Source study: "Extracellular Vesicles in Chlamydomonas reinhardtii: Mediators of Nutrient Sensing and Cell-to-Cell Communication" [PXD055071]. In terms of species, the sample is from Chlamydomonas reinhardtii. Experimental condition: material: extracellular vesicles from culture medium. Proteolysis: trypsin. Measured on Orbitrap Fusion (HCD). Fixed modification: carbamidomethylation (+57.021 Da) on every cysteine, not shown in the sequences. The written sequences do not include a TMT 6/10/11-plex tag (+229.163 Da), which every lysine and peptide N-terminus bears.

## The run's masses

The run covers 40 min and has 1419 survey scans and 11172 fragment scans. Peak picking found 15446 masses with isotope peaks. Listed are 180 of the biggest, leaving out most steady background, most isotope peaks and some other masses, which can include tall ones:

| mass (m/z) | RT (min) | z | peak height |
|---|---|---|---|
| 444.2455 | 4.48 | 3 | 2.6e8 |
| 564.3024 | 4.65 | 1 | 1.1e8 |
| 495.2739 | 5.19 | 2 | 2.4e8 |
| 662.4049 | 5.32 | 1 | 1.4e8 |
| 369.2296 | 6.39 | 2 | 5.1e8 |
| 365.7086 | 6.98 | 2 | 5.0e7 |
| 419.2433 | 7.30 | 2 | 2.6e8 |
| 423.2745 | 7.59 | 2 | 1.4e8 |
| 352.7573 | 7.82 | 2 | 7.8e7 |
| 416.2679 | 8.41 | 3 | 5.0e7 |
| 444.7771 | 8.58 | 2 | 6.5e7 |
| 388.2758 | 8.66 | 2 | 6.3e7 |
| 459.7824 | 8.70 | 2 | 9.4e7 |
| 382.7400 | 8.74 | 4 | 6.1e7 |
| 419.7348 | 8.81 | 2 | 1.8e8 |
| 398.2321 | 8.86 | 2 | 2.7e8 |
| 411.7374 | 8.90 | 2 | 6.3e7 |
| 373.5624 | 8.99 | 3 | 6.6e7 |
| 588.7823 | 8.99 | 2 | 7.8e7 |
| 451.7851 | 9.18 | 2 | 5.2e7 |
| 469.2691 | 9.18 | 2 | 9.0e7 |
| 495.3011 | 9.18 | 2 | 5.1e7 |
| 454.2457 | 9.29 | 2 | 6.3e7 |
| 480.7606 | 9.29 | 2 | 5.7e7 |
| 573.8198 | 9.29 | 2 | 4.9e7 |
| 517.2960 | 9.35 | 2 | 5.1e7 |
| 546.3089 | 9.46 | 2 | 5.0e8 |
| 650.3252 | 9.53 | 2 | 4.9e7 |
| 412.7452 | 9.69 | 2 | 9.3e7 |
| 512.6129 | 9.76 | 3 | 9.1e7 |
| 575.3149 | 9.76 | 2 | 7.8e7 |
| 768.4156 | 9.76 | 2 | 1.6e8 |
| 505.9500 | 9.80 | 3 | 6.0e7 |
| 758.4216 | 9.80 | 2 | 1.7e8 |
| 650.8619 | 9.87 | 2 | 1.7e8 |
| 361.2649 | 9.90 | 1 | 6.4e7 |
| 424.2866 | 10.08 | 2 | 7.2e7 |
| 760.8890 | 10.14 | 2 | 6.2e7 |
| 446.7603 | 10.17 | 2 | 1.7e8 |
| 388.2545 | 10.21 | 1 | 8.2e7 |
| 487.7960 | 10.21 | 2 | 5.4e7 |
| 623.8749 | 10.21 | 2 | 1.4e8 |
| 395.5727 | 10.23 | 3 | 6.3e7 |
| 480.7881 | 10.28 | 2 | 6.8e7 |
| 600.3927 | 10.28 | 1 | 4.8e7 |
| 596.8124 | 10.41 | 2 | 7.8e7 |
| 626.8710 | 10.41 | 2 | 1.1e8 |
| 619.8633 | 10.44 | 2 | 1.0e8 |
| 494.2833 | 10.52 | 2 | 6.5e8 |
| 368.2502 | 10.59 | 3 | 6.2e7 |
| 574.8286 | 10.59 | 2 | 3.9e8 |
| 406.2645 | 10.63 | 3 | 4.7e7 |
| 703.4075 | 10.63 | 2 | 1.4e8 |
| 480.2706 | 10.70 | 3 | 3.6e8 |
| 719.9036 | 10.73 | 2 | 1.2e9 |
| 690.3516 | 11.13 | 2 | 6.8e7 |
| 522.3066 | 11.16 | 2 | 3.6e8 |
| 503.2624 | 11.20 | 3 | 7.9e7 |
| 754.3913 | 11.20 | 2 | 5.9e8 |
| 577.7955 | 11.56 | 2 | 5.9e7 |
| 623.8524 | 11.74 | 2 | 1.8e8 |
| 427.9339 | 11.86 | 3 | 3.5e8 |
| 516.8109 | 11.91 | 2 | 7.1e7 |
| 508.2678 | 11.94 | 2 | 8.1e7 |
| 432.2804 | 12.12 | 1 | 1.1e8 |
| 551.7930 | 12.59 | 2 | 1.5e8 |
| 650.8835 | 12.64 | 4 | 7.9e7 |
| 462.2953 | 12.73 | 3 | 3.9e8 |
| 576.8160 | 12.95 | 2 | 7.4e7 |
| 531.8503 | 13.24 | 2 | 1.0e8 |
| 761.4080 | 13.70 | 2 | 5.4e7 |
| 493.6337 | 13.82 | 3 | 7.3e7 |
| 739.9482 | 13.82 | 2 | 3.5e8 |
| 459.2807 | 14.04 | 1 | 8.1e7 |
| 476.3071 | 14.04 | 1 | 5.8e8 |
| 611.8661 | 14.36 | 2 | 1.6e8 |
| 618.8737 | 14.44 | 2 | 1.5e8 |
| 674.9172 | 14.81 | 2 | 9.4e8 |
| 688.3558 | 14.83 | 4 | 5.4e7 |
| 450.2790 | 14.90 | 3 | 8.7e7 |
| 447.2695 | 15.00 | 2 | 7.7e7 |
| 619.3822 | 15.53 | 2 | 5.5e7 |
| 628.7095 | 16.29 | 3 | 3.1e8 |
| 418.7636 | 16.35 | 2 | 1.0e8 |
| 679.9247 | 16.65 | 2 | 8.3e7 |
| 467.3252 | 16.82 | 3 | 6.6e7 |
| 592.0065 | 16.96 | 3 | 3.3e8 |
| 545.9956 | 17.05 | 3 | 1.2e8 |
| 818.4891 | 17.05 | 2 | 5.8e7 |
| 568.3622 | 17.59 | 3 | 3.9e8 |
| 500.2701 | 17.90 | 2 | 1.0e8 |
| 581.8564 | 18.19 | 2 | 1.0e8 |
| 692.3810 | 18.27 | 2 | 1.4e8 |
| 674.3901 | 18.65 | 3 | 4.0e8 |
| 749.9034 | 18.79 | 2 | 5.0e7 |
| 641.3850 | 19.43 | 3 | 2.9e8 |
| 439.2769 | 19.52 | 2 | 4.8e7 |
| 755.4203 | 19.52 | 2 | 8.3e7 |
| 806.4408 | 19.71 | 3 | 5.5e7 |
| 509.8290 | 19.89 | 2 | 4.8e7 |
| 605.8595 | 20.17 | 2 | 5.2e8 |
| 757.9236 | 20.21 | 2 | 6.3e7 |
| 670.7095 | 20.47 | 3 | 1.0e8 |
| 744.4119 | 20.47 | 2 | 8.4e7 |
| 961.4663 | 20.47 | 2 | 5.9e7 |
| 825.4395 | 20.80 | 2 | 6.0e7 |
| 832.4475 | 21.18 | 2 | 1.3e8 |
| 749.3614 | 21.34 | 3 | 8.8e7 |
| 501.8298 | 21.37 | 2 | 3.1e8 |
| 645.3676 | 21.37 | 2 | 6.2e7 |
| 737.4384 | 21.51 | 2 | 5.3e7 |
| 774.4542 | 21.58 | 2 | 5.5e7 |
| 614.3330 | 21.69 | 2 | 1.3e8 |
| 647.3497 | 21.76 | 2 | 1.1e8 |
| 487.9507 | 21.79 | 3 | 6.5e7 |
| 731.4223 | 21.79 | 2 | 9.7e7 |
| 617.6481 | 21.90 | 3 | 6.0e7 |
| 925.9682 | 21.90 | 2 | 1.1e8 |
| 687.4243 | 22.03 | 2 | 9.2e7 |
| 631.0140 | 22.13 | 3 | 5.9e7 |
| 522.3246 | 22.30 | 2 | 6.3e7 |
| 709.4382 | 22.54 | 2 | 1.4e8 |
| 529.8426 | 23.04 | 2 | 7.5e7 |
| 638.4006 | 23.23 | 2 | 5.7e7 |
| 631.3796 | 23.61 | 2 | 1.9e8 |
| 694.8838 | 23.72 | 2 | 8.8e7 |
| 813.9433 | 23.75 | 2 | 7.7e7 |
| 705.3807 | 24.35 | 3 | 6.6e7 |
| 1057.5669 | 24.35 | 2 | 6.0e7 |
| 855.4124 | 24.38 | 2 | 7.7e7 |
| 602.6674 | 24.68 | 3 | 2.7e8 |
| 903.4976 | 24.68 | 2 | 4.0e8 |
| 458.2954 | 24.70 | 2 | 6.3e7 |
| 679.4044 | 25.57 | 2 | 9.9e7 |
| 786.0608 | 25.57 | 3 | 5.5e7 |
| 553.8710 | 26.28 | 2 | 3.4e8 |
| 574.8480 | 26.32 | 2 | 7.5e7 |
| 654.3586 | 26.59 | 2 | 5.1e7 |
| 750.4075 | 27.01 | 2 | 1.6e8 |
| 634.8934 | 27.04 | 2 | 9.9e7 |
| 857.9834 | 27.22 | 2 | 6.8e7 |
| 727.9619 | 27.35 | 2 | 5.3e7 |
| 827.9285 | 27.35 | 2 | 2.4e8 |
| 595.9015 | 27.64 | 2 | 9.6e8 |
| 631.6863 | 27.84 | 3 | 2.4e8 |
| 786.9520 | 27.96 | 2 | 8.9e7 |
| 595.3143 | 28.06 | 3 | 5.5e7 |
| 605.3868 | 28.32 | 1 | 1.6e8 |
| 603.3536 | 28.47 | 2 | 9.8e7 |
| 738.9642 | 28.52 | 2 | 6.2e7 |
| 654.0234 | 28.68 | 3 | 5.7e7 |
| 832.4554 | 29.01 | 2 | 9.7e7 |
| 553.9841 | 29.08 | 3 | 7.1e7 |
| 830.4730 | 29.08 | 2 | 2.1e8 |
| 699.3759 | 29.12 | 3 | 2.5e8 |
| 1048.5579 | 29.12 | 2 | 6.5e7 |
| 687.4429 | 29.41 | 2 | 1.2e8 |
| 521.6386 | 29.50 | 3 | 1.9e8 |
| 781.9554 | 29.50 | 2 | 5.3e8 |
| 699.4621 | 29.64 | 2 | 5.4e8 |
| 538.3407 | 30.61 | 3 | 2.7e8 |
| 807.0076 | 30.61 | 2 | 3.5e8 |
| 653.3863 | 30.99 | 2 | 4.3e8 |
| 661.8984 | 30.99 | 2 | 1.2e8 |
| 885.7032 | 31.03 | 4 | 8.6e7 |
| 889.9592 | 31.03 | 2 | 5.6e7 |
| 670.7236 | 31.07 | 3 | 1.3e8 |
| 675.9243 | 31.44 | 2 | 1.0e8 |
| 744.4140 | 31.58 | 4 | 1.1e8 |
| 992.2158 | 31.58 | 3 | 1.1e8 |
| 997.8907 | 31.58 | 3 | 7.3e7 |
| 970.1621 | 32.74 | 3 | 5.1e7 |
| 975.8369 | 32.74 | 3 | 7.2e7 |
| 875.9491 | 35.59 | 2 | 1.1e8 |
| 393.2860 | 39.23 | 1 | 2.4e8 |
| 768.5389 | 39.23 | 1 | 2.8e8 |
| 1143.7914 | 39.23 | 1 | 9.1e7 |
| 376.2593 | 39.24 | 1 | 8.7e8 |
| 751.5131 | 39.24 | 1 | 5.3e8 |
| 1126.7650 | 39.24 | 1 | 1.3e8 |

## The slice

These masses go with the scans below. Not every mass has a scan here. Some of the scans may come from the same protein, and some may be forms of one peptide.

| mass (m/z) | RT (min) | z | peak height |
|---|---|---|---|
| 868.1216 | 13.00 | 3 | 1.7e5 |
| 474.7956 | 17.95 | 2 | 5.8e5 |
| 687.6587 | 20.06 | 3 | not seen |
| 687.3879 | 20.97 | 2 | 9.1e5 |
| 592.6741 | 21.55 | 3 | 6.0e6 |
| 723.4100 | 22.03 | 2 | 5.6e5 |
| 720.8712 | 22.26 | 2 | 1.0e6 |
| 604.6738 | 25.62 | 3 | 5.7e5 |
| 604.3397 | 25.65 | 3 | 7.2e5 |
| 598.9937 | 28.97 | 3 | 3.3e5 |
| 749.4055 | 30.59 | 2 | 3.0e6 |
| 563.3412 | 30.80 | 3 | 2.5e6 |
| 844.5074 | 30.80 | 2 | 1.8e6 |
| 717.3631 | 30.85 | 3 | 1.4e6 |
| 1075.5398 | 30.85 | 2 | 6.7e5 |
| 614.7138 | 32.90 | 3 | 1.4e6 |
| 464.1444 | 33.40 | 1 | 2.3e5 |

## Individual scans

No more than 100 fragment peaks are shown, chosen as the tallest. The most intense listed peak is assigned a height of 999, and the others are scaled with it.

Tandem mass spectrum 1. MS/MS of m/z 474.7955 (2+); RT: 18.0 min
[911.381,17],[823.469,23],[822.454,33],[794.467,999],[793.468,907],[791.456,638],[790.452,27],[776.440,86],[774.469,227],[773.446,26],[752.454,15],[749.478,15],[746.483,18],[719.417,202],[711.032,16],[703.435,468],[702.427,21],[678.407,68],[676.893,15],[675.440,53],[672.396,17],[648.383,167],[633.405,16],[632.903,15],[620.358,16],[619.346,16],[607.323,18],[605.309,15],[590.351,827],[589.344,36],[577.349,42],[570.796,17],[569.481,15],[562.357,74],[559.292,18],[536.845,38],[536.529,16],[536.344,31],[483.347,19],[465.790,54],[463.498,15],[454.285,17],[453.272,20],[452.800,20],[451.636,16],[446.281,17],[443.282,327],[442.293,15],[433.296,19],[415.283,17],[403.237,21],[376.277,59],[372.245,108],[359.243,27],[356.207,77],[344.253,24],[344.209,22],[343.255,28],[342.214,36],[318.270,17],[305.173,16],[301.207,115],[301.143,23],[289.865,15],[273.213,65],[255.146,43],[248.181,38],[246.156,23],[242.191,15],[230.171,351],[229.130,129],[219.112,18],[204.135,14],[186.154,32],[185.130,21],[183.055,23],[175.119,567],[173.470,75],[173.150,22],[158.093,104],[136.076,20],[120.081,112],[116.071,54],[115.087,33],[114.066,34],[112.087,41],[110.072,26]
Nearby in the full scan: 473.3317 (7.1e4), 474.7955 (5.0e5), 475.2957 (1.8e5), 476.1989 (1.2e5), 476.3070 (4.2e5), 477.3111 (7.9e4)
Call: AAAFLAR
Probability correct: 0.98
From: 1-phosphatidylinositol 4-kinase (CHLRE_05g245550v5, A0A2K3DS70)
Assignments: {"112.087": "Imm-R-NH3", "120.081": "Imm-F", "158.093": "y1-NH3", "175.119": "y1", "185.130": "internal LA", "219.112": "internal AF", "229.130": "y2-NH3", "230.171": "whole tag", "246.156": "y2", "273.213": "a1", "301.207": "b1", "342.214": "y3-NH3", "344.253": "a2", "359.243": "y3", "372.245": "b2", "403.237": "internal AAFL", "415.283": "a3", "443.282": "b3", "465.790": "parent-H2O++", "562.357": "a4", "577.349": "y5", "590.351": "b4", "648.383": "y6", "675.440": "a5", "703.435": "b5", "774.469": "b6"}

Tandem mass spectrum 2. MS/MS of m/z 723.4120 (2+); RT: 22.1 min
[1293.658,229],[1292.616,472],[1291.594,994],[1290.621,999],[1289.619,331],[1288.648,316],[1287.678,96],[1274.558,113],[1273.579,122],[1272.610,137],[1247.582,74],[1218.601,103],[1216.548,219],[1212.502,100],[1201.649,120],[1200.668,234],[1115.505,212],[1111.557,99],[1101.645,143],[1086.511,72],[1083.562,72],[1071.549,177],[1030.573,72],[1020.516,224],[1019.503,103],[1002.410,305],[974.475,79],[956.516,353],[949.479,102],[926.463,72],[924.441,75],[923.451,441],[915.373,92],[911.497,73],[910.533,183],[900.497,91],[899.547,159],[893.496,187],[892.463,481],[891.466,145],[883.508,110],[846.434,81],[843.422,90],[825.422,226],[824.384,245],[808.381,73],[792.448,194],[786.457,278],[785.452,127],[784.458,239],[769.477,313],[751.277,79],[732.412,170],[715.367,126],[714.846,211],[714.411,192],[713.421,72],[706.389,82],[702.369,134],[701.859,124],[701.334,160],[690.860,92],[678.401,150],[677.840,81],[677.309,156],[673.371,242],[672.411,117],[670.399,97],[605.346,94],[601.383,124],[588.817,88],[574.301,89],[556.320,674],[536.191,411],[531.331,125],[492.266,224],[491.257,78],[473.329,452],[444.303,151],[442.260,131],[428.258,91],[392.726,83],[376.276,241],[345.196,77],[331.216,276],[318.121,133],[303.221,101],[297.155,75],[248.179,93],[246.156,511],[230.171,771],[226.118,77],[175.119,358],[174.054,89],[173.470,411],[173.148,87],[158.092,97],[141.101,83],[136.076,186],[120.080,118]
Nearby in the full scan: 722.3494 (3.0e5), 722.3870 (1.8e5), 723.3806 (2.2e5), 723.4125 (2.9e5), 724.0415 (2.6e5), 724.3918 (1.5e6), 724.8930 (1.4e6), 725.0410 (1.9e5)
Call: DASAVILVSDAR
Probability correct: 0.90
From: Peptidase M20 dimerisation domain-containing protein (CHLRE_13g607000v5, A0A2K3D1J2)
Assignments: {"158.092": "y1-NH3", "175.119": "y1", "230.171": "whole tag", "246.156": "y2", "345.196": "b1", "428.258": "y8-NH3++", "574.301": "b4", "673.371": "b5", "714.411": "parent-H2O++", "786.457": "b6", "899.547": "b7", "1030.573": "y10", "1101.645": "y11", "1200.668": "b10"}

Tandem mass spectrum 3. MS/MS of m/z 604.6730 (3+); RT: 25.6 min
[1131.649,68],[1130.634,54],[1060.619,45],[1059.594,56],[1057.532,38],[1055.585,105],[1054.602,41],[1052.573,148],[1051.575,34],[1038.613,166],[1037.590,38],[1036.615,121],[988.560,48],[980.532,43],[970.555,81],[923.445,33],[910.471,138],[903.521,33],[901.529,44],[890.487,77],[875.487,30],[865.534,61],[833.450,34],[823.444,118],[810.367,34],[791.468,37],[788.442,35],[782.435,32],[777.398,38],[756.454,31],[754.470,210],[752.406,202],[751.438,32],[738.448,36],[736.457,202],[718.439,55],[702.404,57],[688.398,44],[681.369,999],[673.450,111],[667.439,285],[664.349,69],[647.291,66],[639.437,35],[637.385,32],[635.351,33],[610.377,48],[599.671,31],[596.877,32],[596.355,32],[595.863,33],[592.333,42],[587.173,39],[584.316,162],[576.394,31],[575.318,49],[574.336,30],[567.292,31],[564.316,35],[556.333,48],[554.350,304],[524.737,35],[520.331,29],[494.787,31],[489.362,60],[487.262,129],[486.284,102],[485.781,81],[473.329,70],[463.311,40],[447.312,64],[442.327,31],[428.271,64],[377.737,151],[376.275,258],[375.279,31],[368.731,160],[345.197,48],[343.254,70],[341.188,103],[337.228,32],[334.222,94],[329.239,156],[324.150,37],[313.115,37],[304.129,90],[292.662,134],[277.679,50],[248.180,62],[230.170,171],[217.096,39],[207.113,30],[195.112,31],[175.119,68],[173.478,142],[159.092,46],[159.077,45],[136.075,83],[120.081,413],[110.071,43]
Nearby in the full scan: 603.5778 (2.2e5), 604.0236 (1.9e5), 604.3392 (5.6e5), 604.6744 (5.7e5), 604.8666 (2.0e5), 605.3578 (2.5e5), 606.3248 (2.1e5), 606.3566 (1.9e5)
Call: VPQLSFSAAPPPAGSR as its M+1 isotope
Probability correct: 0.99
From: 1-phosphatidylinositol 4-kinase (CHLRE_05g245550v5, A0A2K3DS70)
Assignments: {"120.081": "Imm-F", "159.077": "internal SA", "175.119": "y1", "195.112": "internal PP", "230.170": "whole tag", "292.662": "y6++", "329.239": "b1", "341.188": "y7++", "487.262": "y5", "554.350": "b3", "567.292": "y6-NH3", "584.316": "y6", "639.437": "a4", "664.349": "y7-NH3", "667.439": "b4", "681.369": "y7", "736.457": "b5-H2O", "752.406": "y8", "754.470": "b5", "823.444": "y9", "901.529": "b6", "910.471": "y10", "970.555": "b7-H2O", "988.560": "b7", "1057.532": "y11", "1059.594": "b8", "1130.634": "b9"}

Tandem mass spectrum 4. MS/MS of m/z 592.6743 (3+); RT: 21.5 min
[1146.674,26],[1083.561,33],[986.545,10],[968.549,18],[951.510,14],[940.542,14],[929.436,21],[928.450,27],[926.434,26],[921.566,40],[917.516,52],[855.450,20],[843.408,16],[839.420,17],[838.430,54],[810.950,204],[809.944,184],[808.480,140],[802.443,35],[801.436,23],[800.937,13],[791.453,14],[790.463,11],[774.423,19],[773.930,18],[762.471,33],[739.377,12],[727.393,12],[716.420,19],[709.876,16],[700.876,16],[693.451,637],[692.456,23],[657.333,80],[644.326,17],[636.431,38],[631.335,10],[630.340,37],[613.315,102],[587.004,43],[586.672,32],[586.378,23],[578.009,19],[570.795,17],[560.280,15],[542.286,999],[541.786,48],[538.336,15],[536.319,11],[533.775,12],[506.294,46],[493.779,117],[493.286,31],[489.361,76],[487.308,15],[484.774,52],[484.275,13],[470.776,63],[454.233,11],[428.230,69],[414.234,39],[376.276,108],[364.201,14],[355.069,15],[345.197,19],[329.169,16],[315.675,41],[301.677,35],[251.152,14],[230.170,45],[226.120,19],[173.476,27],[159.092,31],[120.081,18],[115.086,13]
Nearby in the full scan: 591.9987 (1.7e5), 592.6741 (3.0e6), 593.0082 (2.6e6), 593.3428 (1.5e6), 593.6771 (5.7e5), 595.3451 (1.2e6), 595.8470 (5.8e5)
Call: DREPQLN[Deamidated]GFLK
Probability correct: 0.99
From: ABC transporter domain-containing protein (CHLRE_14g613950v5, A0A2K3CXF5)
Assignments: {"120.081": "Imm-F", "226.120": "internal PQ", "230.170": "whole tag", "251.152": "b2++", "315.675": "b3++", "345.197": "b1", "364.201": "b4++", "376.276": "y1", "428.230": "b5++", "454.233": "internal PQLN[Deamidated]", "484.275": "b2-NH3", "484.774": "b6++", "489.361": "y2", "533.775": "b7-NH3++", "542.286": "b7++", "570.795": "b8++", "586.672": "parent-H2O+++", "587.004": "parent-NH3+++", "613.315": "b3-NH3", "630.340": "b3", "636.431": "y3", "644.326": "b9++", "693.451": "y4", "700.876": "b10++", "716.420": "y10++", "727.393": "b4", "791.453": "y5-NH3", "808.480": "y5", "838.430": "b5-NH3", "855.450": "b5", "921.566": "y6", "940.542": "a6", "951.510": "b6-NH3", "968.549": "b6", "1083.561": "b7", "1146.674": "y8"}

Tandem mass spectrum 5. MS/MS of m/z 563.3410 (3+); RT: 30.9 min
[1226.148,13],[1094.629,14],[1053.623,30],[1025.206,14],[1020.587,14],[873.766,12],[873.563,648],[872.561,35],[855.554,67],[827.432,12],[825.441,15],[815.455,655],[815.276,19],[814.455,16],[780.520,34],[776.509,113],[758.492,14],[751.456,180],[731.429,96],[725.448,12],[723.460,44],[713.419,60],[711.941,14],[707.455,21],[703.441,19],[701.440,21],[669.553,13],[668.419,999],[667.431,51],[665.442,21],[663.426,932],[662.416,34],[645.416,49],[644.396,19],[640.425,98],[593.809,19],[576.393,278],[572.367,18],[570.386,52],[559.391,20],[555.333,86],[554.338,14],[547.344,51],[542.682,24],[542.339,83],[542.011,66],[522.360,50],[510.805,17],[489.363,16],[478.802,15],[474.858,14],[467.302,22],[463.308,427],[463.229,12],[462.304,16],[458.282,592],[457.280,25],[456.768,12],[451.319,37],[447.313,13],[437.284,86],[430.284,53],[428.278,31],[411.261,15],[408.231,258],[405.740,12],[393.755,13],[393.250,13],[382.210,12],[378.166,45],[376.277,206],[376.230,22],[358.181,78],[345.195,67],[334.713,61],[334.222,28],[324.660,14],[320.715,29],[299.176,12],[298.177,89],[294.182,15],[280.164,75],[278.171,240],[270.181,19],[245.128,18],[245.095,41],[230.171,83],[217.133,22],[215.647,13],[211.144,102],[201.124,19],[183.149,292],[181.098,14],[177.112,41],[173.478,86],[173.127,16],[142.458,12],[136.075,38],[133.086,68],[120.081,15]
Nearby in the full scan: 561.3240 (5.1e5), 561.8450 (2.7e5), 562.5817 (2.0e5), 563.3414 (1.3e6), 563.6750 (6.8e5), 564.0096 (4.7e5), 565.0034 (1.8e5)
Call: DIPIM[Oxidation]PLSLSK
Probability correct: 0.99
From: G8 domain-containing protein (CHLRE_06g279700v5, A0A2K3DPJ3)
Assignments: {"173.127": "internal LS-CO", "183.149": "internal IP-CO", "201.124": "internal LS", "211.144": "internal IP", "230.171": "whole tag", "245.095": "internal M[Oxidation]P", "280.164": "internal PLS-H2O", "298.177": "internal PLS", "345.195": "b1", "358.181": "internal PIM[Oxidation]", "376.277": "y1", "411.261": "internal PLSL", "428.278": "y6-H2O++", "430.284": "a2", "437.284": "y6++", "458.282": "b2", "463.308": "y2", "478.802": "y7-CH4SO++", "510.805": "y7++", "542.011": "parent-CH4SO+++", "555.333": "b3", "576.393": "y3", "640.425": "a4", "645.416": "y4-H2O", "663.426": "y4", "668.419": "b4", "751.456": "b5-CH4SO", "758.492": "y5-H2O", "776.509": "y5", "815.455": "b5", "855.554": "y6-H2O", "873.563": "y6"}

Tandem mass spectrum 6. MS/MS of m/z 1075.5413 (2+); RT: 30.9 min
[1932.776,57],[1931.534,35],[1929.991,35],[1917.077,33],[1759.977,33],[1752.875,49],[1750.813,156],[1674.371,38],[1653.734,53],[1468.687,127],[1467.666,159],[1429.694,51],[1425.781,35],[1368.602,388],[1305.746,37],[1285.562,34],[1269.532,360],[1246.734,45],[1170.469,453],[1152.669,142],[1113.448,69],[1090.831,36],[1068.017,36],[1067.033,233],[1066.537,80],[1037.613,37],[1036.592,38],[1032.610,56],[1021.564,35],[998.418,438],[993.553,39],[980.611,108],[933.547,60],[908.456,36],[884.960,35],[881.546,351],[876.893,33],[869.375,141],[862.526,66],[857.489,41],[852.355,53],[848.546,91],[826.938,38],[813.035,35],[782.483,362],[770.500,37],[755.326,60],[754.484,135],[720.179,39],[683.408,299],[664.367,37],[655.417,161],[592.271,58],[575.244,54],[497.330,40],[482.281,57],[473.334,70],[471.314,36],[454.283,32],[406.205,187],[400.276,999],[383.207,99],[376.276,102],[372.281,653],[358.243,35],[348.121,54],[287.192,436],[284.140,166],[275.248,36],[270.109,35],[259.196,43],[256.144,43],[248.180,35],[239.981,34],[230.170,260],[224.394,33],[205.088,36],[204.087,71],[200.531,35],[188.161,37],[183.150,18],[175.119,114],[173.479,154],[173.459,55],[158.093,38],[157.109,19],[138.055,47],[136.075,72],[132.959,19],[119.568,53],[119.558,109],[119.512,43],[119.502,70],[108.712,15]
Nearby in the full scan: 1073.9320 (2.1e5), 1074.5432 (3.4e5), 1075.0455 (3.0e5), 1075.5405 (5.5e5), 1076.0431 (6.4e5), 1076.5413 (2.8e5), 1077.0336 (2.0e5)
Call: GLPWVVVGDENYGEGSSR
Probability correct: 0.99
From: Aconitate hydratase, mitochondrial (CHLRE_01g042750v5, A0A2K3E7I5)
Assignments: {"136.075": "Imm-Y", "157.109": "y1-H2O", "158.093": "y1-NH3", "175.119": "y1", "230.170": "whole tag", "256.144": "internal PW-CO", "259.196": "a1", "284.140": "internal PW", "287.192": "b1", "372.281": "a2", "383.207": "internal PWV", "400.276": "b2", "406.205": "y4", "497.330": "b3", "575.244": "y6-NH3", "592.271": "y6", "655.417": "a4", "683.408": "b4", "754.484": "a5", "755.326": "y7", "782.483": "b5", "852.355": "y8-NH3", "869.375": "y8", "881.546": "b6", "980.611": "b7", "998.418": "y9", "1066.537": "parent-H2O++", "1067.033": "parent-NH3++", "1113.448": "y10", "1152.669": "b9", "1170.469": "y11", "1269.532": "y12", "1368.602": "y13", "1467.666": "y14", "1653.734": "y15", "1750.813": "y16"}

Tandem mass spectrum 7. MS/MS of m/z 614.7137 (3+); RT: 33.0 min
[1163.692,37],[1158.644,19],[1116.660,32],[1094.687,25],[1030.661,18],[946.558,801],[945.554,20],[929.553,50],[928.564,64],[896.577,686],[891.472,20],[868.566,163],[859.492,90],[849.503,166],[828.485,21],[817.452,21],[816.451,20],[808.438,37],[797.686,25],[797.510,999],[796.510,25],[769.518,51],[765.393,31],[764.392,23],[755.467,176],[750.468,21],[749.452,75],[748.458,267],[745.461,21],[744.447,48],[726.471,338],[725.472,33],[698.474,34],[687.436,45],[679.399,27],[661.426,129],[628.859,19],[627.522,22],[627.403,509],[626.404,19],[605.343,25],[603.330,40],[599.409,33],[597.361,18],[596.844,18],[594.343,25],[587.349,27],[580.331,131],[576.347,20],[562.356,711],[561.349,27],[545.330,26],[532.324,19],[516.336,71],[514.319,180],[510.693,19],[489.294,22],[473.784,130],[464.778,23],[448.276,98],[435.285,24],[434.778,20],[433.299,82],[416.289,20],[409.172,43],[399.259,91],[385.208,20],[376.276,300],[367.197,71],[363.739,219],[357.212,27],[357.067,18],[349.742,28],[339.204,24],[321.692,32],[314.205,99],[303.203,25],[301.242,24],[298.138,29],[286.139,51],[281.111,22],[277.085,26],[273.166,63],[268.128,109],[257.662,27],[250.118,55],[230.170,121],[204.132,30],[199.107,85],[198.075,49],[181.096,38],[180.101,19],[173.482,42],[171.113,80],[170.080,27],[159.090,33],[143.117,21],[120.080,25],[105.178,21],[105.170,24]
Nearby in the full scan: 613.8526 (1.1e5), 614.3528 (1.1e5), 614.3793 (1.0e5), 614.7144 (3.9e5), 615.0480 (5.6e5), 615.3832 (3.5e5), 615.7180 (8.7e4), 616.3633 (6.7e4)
Call: VGQLVAVPTSVWK
Probability correct: 0.99
From: G8 domain-containing protein (CHLRE_06g279700v5, A0A2K3DPJ3)
Assignments: {"143.117": "internal VA-CO", "159.090": "Imm-W", "171.113": "internal VA", "181.096": "internal PT-H2O", "199.107": "internal PT", "230.170": "whole tag", "268.128": "internal PTS-H2O", "273.166": "y2-NH3++", "286.139": "internal PTS", "301.242": "a1", "376.276": "y1", "385.208": "internal VPTS", "464.778": "y6-H2O++", "473.784": "y6++", "514.319": "b3", "545.330": "y2-NH3", "562.356": "y2", "599.409": "a4", "627.403": "b4", "661.426": "y3", "698.474": "a5", "726.471": "b5", "748.458": "y4", "769.518": "a6", "797.510": "b6", "849.503": "y5", "896.577": "b7", "946.558": "y6", "1094.687": "b9", "1116.660": "y8", "1163.692": "b10-H2O"}

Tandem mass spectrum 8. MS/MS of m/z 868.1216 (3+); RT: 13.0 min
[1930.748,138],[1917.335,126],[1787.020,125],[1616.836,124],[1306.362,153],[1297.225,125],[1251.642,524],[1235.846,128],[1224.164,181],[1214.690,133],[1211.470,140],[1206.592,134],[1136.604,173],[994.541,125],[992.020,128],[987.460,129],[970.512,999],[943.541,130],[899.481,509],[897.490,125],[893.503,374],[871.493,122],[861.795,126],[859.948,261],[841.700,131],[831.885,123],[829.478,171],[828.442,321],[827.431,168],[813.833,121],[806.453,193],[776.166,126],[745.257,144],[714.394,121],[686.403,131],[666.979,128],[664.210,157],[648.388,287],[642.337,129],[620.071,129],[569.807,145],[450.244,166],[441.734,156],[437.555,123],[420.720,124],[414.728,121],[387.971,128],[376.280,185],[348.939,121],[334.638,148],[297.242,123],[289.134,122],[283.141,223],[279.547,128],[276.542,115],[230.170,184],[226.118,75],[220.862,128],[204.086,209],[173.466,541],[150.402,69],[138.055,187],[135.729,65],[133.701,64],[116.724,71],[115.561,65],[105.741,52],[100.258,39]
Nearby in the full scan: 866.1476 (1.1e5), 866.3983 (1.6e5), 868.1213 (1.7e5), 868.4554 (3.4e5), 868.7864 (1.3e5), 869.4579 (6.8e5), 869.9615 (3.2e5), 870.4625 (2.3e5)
Call: STPQANAAPANVN[Deamidated]GSVSSAGQSK
Probability correct: 0.90
From: Truncated hemoglobin 4 (THB4, R9RY64)
Assignments: {"230.170": "whole tag", "283.141": "internal PAN", "376.280": "y1", "648.388": "y4", "686.403": "a5", "714.394": "b5", "806.453": "y6", "828.442": "b6", "893.503": "y7", "899.481": "b7", "970.512": "b8", "1136.604": "y10", "1251.642": "y11"}

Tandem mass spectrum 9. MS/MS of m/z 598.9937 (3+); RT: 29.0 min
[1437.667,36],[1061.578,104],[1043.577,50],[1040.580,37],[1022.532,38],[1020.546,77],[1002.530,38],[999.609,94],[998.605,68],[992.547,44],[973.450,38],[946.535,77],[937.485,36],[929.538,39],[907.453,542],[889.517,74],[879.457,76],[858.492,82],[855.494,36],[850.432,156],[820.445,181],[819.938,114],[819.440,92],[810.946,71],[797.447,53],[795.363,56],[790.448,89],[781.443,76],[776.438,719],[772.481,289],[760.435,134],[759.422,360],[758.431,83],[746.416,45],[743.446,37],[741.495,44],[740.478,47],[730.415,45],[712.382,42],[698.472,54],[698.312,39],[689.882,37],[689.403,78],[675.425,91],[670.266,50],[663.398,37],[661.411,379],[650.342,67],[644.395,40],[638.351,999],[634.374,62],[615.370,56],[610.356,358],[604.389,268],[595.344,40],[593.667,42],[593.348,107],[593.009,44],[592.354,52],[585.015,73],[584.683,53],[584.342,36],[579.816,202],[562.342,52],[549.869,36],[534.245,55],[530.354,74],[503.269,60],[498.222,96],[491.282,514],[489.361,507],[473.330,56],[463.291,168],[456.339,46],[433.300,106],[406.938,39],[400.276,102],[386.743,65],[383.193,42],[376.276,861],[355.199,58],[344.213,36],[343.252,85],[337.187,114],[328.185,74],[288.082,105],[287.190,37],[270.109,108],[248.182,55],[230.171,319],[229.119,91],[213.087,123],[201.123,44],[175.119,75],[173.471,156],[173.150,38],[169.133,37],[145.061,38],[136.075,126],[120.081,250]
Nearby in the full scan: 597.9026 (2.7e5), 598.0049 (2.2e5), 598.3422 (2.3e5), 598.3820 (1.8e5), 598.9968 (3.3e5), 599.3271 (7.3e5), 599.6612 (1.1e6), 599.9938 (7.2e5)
Call: GLPFDVM[Oxidation]EGDIK
Probability correct: 0.99
From: RRM domain-containing protein (CHLRE_17g741850v5, A8JE98)
Assignments: {"120.081": "Imm-F", "230.171": "whole tag", "287.190": "b1", "376.276": "y1", "400.276": "b2", "489.361": "y2", "604.389": "y3", "644.395": "b4", "661.411": "y4", "759.422": "b5", "790.448": "y5", "858.492": "b6", "937.485": "y6"}

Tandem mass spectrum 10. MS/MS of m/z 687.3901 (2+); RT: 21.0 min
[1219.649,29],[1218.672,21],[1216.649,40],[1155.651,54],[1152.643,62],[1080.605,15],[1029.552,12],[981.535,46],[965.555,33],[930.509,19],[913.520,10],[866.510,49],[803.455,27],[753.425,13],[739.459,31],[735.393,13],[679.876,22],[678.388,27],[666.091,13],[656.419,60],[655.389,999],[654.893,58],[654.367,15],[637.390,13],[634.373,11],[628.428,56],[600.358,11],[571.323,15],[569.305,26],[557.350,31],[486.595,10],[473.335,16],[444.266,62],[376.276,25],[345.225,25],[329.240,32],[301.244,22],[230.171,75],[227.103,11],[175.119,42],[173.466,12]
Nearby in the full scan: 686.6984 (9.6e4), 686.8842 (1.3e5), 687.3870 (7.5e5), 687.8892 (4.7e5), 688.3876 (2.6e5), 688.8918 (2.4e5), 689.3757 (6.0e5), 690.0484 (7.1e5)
Call: VDLVM[Oxidation]PEVAR
Probability correct: 0.99
From: 1-phosphatidylinositol 4-kinase (CHLRE_05g245550v5, A0A2K3DS70)
Assignments: {"175.119": "y1", "230.171": "whole tag", "301.244": "a1", "329.240": "b1", "345.225": "y3", "444.266": "b2", "557.350": "b3", "571.323": "y5", "628.428": "a4", "655.389": "parent-CH4SO++", "656.419": "b4", "678.388": "parent-H2O++", "739.459": "b5-CH4SO", "753.425": "y7-CH4SO", "803.455": "b5", "866.510": "y8-CH4SO", "930.509": "y8", "965.555": "b7-CH4SO", "981.535": "y9-CH4SO", "1029.552": "b7"}

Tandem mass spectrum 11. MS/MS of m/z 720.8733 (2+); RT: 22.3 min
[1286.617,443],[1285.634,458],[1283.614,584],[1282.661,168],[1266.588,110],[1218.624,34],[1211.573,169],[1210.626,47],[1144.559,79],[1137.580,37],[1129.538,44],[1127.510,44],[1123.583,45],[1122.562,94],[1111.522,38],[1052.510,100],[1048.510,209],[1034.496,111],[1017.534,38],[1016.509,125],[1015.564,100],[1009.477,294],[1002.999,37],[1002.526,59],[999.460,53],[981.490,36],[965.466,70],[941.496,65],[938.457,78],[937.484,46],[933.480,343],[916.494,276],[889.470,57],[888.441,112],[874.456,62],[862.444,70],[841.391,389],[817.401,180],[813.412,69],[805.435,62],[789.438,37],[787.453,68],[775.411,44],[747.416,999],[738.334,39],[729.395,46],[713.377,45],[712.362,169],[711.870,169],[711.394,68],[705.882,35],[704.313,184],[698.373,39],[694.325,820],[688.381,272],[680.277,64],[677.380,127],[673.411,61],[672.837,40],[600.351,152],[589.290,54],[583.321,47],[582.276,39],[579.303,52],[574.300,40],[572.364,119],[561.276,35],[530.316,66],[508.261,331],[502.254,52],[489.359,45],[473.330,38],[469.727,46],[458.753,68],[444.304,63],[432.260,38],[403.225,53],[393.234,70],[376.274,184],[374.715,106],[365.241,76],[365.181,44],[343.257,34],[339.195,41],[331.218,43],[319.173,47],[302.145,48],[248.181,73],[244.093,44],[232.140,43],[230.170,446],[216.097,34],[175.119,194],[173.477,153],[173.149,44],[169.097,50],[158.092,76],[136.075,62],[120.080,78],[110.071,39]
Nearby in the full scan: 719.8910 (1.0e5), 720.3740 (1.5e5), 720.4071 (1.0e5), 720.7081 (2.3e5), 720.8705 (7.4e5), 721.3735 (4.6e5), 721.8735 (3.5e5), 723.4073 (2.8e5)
Call: YDADFPAISGR
Probability correct: 0.99
From: DNA-directed RNA polymerases I, II, and III subunit RPABC3 (CHLRE_02g102800v5, A0A2K3E2E7)
Assignments: {"120.080": "Imm-F", "136.075": "Imm-Y", "158.092": "y1-NH3", "169.097": "internal PA", "175.119": "y1", "230.170": "whole tag", "232.140": "y2", "302.145": "y3-NH3", "319.173": "y3", "365.241": "a1", "393.234": "b1", "432.260": "y4", "508.261": "b2", "579.303": "b3", "583.321": "y6-NH3", "600.351": "y6", "694.325": "b4", "711.870": "parent-H2O++", "712.362": "parent-NH3++", "747.416": "y7", "841.391": "b5", "862.444": "y8", "933.480": "y9", "938.457": "b6", "981.490": "a7", "1009.477": "b7", "1048.510": "y10", "1122.562": "b8"}

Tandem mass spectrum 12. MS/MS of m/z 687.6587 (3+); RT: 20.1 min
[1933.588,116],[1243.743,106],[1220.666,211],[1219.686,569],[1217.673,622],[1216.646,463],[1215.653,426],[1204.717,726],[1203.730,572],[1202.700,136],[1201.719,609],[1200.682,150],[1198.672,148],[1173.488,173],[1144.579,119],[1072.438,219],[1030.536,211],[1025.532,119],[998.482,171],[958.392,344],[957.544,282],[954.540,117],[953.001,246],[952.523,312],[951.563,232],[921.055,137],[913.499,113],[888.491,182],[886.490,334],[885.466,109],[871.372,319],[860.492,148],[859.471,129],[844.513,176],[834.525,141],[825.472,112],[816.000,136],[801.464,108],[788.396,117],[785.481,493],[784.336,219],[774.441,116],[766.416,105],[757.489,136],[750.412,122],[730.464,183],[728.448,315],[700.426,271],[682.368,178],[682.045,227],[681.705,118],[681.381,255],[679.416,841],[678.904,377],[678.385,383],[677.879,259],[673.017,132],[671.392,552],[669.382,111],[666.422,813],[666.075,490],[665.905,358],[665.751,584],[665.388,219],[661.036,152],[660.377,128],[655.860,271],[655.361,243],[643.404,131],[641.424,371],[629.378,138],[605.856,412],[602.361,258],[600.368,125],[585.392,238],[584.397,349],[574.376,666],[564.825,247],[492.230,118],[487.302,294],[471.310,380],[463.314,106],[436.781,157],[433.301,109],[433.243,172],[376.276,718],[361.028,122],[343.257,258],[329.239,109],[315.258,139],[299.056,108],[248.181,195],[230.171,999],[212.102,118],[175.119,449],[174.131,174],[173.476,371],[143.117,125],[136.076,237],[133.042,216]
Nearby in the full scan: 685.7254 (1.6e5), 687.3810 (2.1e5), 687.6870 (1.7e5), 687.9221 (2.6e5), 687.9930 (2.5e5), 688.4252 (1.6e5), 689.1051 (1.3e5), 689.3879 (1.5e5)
Call: AGLIGSCTNSSYEDMAR
Probability correct: 0.90
From: Aconitate hydratase, mitochondrial (CHLRE_01g042750v5, A0A2K3E7I5)
Assignments: {"133.042": "Imm-C(cam)", "136.076": "Imm-Y", "175.119": "y1", "230.171": "whole tag", "471.310": "b3", "492.230": "y4", "584.397": "b4", "641.424": "b5", "728.448": "b6", "784.336": "y6", "860.492": "a7", "871.372": "y7", "888.491": "b7", "958.392": "y8", "1072.438": "y9", "1173.488": "y10"}

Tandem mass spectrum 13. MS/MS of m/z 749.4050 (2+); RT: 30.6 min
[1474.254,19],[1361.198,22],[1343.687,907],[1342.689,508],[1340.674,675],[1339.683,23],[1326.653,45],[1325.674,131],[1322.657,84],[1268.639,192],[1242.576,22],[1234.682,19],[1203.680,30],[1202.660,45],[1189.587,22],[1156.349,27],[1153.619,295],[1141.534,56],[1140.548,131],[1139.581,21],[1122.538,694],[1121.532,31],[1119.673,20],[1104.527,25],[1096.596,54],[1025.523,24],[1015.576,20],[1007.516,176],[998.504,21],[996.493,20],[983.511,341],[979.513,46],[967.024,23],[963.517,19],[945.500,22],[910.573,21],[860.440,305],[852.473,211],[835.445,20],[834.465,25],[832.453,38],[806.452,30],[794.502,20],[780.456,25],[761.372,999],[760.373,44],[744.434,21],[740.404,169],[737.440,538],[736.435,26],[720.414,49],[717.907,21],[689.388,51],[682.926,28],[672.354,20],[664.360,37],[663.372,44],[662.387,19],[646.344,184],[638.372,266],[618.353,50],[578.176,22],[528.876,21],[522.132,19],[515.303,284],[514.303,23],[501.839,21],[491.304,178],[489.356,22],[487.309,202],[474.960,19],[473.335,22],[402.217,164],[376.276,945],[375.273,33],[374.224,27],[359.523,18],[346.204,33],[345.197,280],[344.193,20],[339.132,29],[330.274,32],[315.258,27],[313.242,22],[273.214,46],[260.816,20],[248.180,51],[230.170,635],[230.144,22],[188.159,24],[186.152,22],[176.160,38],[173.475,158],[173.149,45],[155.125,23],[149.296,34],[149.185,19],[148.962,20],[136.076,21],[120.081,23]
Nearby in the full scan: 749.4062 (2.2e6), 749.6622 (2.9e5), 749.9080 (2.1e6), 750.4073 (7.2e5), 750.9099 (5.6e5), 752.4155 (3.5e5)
Call: DGIMDVFDK
Probability correct: 0.99
From: Aconitate hydratase, mitochondrial (CHLRE_01g042750v5, A0A2K3E7I5)
Assignments: {"120.081": "Imm-F", "230.170": "whole tag", "345.197": "b1", "374.224": "a2", "376.276": "y1", "402.217": "b2", "487.309": "a3", "491.304": "y2", "515.303": "b3", "618.353": "a4", "638.372": "y3", "646.344": "b4", "720.414": "y4-NH3", "737.440": "y4", "740.404": "parent-H2O++", "761.372": "b5", "834.465": "y5-H2O", "835.445": "y5-NH3", "852.473": "y5", "860.440": "b6", "979.513": "a7", "983.511": "y6", "1007.516": "b7", "1096.596": "y7", "1104.527": "b8-H2O", "1122.538": "b8", "1153.619": "y8"}

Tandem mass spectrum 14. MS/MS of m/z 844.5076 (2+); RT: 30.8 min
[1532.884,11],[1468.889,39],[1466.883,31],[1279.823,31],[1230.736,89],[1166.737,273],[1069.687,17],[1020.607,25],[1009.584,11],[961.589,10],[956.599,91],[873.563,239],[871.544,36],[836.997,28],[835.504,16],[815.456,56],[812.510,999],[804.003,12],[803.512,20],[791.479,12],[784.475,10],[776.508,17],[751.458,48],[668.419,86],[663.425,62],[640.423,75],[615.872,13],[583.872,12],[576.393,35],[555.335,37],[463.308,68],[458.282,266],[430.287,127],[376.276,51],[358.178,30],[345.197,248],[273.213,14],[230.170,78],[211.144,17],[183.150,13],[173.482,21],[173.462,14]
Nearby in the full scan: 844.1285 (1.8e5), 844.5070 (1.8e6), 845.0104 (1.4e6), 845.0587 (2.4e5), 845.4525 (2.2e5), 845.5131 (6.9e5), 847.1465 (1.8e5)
Same neutral mass as scan 5, at another charge and at about the same time. Shared peaks include that scan's b4, b5, y1, y2, y3, y4, y5 and y6.
Call: DIPIM[Oxidation]PLSLSK
Probability correct: 0.99
From: G8 domain-containing protein (CHLRE_06g279700v5, A0A2K3DPJ3)
Assignments: {"183.150": "internal IP-CO", "211.144": "internal IP", "230.170": "whole tag", "345.197": "b1", "358.178": "internal PIM[Oxidation]", "376.276": "y1", "430.287": "a2", "458.282": "b2", "463.308": "y2", "555.335": "b3", "576.393": "y3", "583.872": "y9-CH4SO++", "615.872": "y9++", "640.423": "a4", "663.425": "y4", "668.419": "b4", "751.458": "b5-CH4SO", "776.508": "y5", "812.510": "parent-CH4SO++", "815.456": "b5", "835.504": "parent-H2O++", "873.563": "y6", "956.599": "y7-CH4SO", "961.589": "b7-CH4SO", "1020.607": "y7", "1069.687": "y8-CH4SO", "1166.737": "y9-CH4SO", "1230.736": "y9", "1279.823": "y10-CH4SO"}

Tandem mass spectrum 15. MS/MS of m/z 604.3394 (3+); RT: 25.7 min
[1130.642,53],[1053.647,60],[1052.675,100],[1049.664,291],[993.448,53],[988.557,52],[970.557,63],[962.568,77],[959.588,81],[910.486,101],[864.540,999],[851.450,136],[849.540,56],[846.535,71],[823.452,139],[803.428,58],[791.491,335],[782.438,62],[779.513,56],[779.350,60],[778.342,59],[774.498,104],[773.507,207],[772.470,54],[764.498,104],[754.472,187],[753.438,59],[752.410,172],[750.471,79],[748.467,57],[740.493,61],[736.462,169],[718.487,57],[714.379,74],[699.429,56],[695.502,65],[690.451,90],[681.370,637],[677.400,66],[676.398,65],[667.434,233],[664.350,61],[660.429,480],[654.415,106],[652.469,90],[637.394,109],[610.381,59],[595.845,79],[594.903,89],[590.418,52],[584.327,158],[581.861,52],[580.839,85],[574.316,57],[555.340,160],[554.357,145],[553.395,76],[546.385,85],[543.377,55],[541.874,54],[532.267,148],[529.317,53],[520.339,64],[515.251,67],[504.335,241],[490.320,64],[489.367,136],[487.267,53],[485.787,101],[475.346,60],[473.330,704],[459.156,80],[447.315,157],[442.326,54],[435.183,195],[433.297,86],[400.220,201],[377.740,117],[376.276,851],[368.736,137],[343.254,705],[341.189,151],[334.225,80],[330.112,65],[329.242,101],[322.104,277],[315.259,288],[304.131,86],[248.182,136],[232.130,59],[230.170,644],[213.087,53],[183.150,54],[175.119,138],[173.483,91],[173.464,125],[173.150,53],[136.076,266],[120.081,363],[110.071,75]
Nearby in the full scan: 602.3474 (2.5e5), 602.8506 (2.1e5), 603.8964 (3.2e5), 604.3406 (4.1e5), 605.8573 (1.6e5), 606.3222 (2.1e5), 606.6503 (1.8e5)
Call: VPQLSFSAAPPPAGSR
Probability correct: 0.99
From: 1-phosphatidylinositol 4-kinase (CHLRE_05g245550v5, A0A2K3DS70)
Assignments: {"120.081": "Imm-F", "175.119": "y1", "230.170": "whole tag", "329.242": "b1", "341.189": "y7++", "487.267": "y5", "554.357": "b3", "584.327": "y6", "664.350": "y7-NH3", "667.434": "b4", "681.370": "y7", "736.462": "b5-H2O", "752.410": "y8", "754.472": "b5", "823.452": "y9", "910.486": "y10", "970.557": "b7-H2O", "988.557": "b7", "1130.642": "b9"}

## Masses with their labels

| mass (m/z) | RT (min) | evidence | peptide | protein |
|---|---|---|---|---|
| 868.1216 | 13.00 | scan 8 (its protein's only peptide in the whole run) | STPQANAAPANVN[Deamidated]GSVSSAGQSK | THB4 (rests on one peptide) |
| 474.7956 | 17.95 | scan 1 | AAAFLAR | 1-phosphatidylinositol 4-kinase (A0A2K3DS70) |
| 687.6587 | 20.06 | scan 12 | AGLIGSCTNSSYEDMAR | Aconitate hydratase, mitochondrial (A0A2K3E7I5) |
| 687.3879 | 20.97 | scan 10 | VDLVM[Oxidation]PEVAR | 1-phosphatidylinositol 4-kinase (A0A2K3DS70) |
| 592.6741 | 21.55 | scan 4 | DREPQLN[Deamidated]GFLK | ABC transporter domain-containing protein (A0A2K3CXF5) |
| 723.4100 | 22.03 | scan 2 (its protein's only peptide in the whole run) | DASAVILVSDAR | Peptidase M20 dimerisation domain-containing protein (A0A2K3D1J2) (rests on one peptide) |
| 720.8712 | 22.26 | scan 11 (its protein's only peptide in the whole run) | YDADFPAISGR | DNA-directed RNA polymerases I, II, and III subunit RPABC3 (A0A2K3E2E7) (rests on one peptide) |
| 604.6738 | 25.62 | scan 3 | VPQLSFSAAPPPAGSR as its M+1 isotope | 1-phosphatidylinositol 4-kinase (A0A2K3DS70) |
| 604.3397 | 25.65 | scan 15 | VPQLSFSAAPPPAGSR | 1-phosphatidylinositol 4-kinase (A0A2K3DS70) |
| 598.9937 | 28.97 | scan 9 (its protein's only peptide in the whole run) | GLPFDVM[Oxidation]EGDIK | RRM domain-containing protein (A8JE98) (rests on one peptide) |
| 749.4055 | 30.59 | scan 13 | DGIMDVFDK | Aconitate hydratase, mitochondrial (A0A2K3E7I5) |
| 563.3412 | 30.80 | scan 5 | DIPIM[Oxidation]PLSLSK | G8 domain-containing protein (A0A2K3DPJ3) |
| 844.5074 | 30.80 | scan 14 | DIPIM[Oxidation]PLSLSK | G8 domain-containing protein (A0A2K3DPJ3) |
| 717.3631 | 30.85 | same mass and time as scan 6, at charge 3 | GLPWVVVGDENYGEGSSR | Aconitate hydratase, mitochondrial (A0A2K3E7I5) |
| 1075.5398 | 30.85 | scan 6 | GLPWVVVGDENYGEGSSR | Aconitate hydratase, mitochondrial (A0A2K3E7I5) |
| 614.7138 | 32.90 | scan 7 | VGQLVAVPTSVWK | G8 domain-containing protein (A0A2K3DPJ3) |
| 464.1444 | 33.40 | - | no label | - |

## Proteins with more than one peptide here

- Scans 1, 3, 10 and 15: 3 peptides of 1-phosphatidylinositol 4-kinase (CHLRE_05g245550v5, A0A2K3DS70). These scans cover residues 75-84, 223-238 and 1401-1407 of its 2328 residues.
- Scans 5, 7 and 14: 2 peptides of G8 domain-containing protein (CHLRE_06g279700v5, A0A2K3DPJ3). These scans cover residues 112-124 and 962-972 of its 3831 residues.
- Scans 6, 12 and 13: 3 peptides of Aconitate hydratase, mitochondrial (CHLRE_01g042750v5, A0A2K3E7I5). These scans cover residues 420-436, 471-479 and 698-715 of its 828 residues.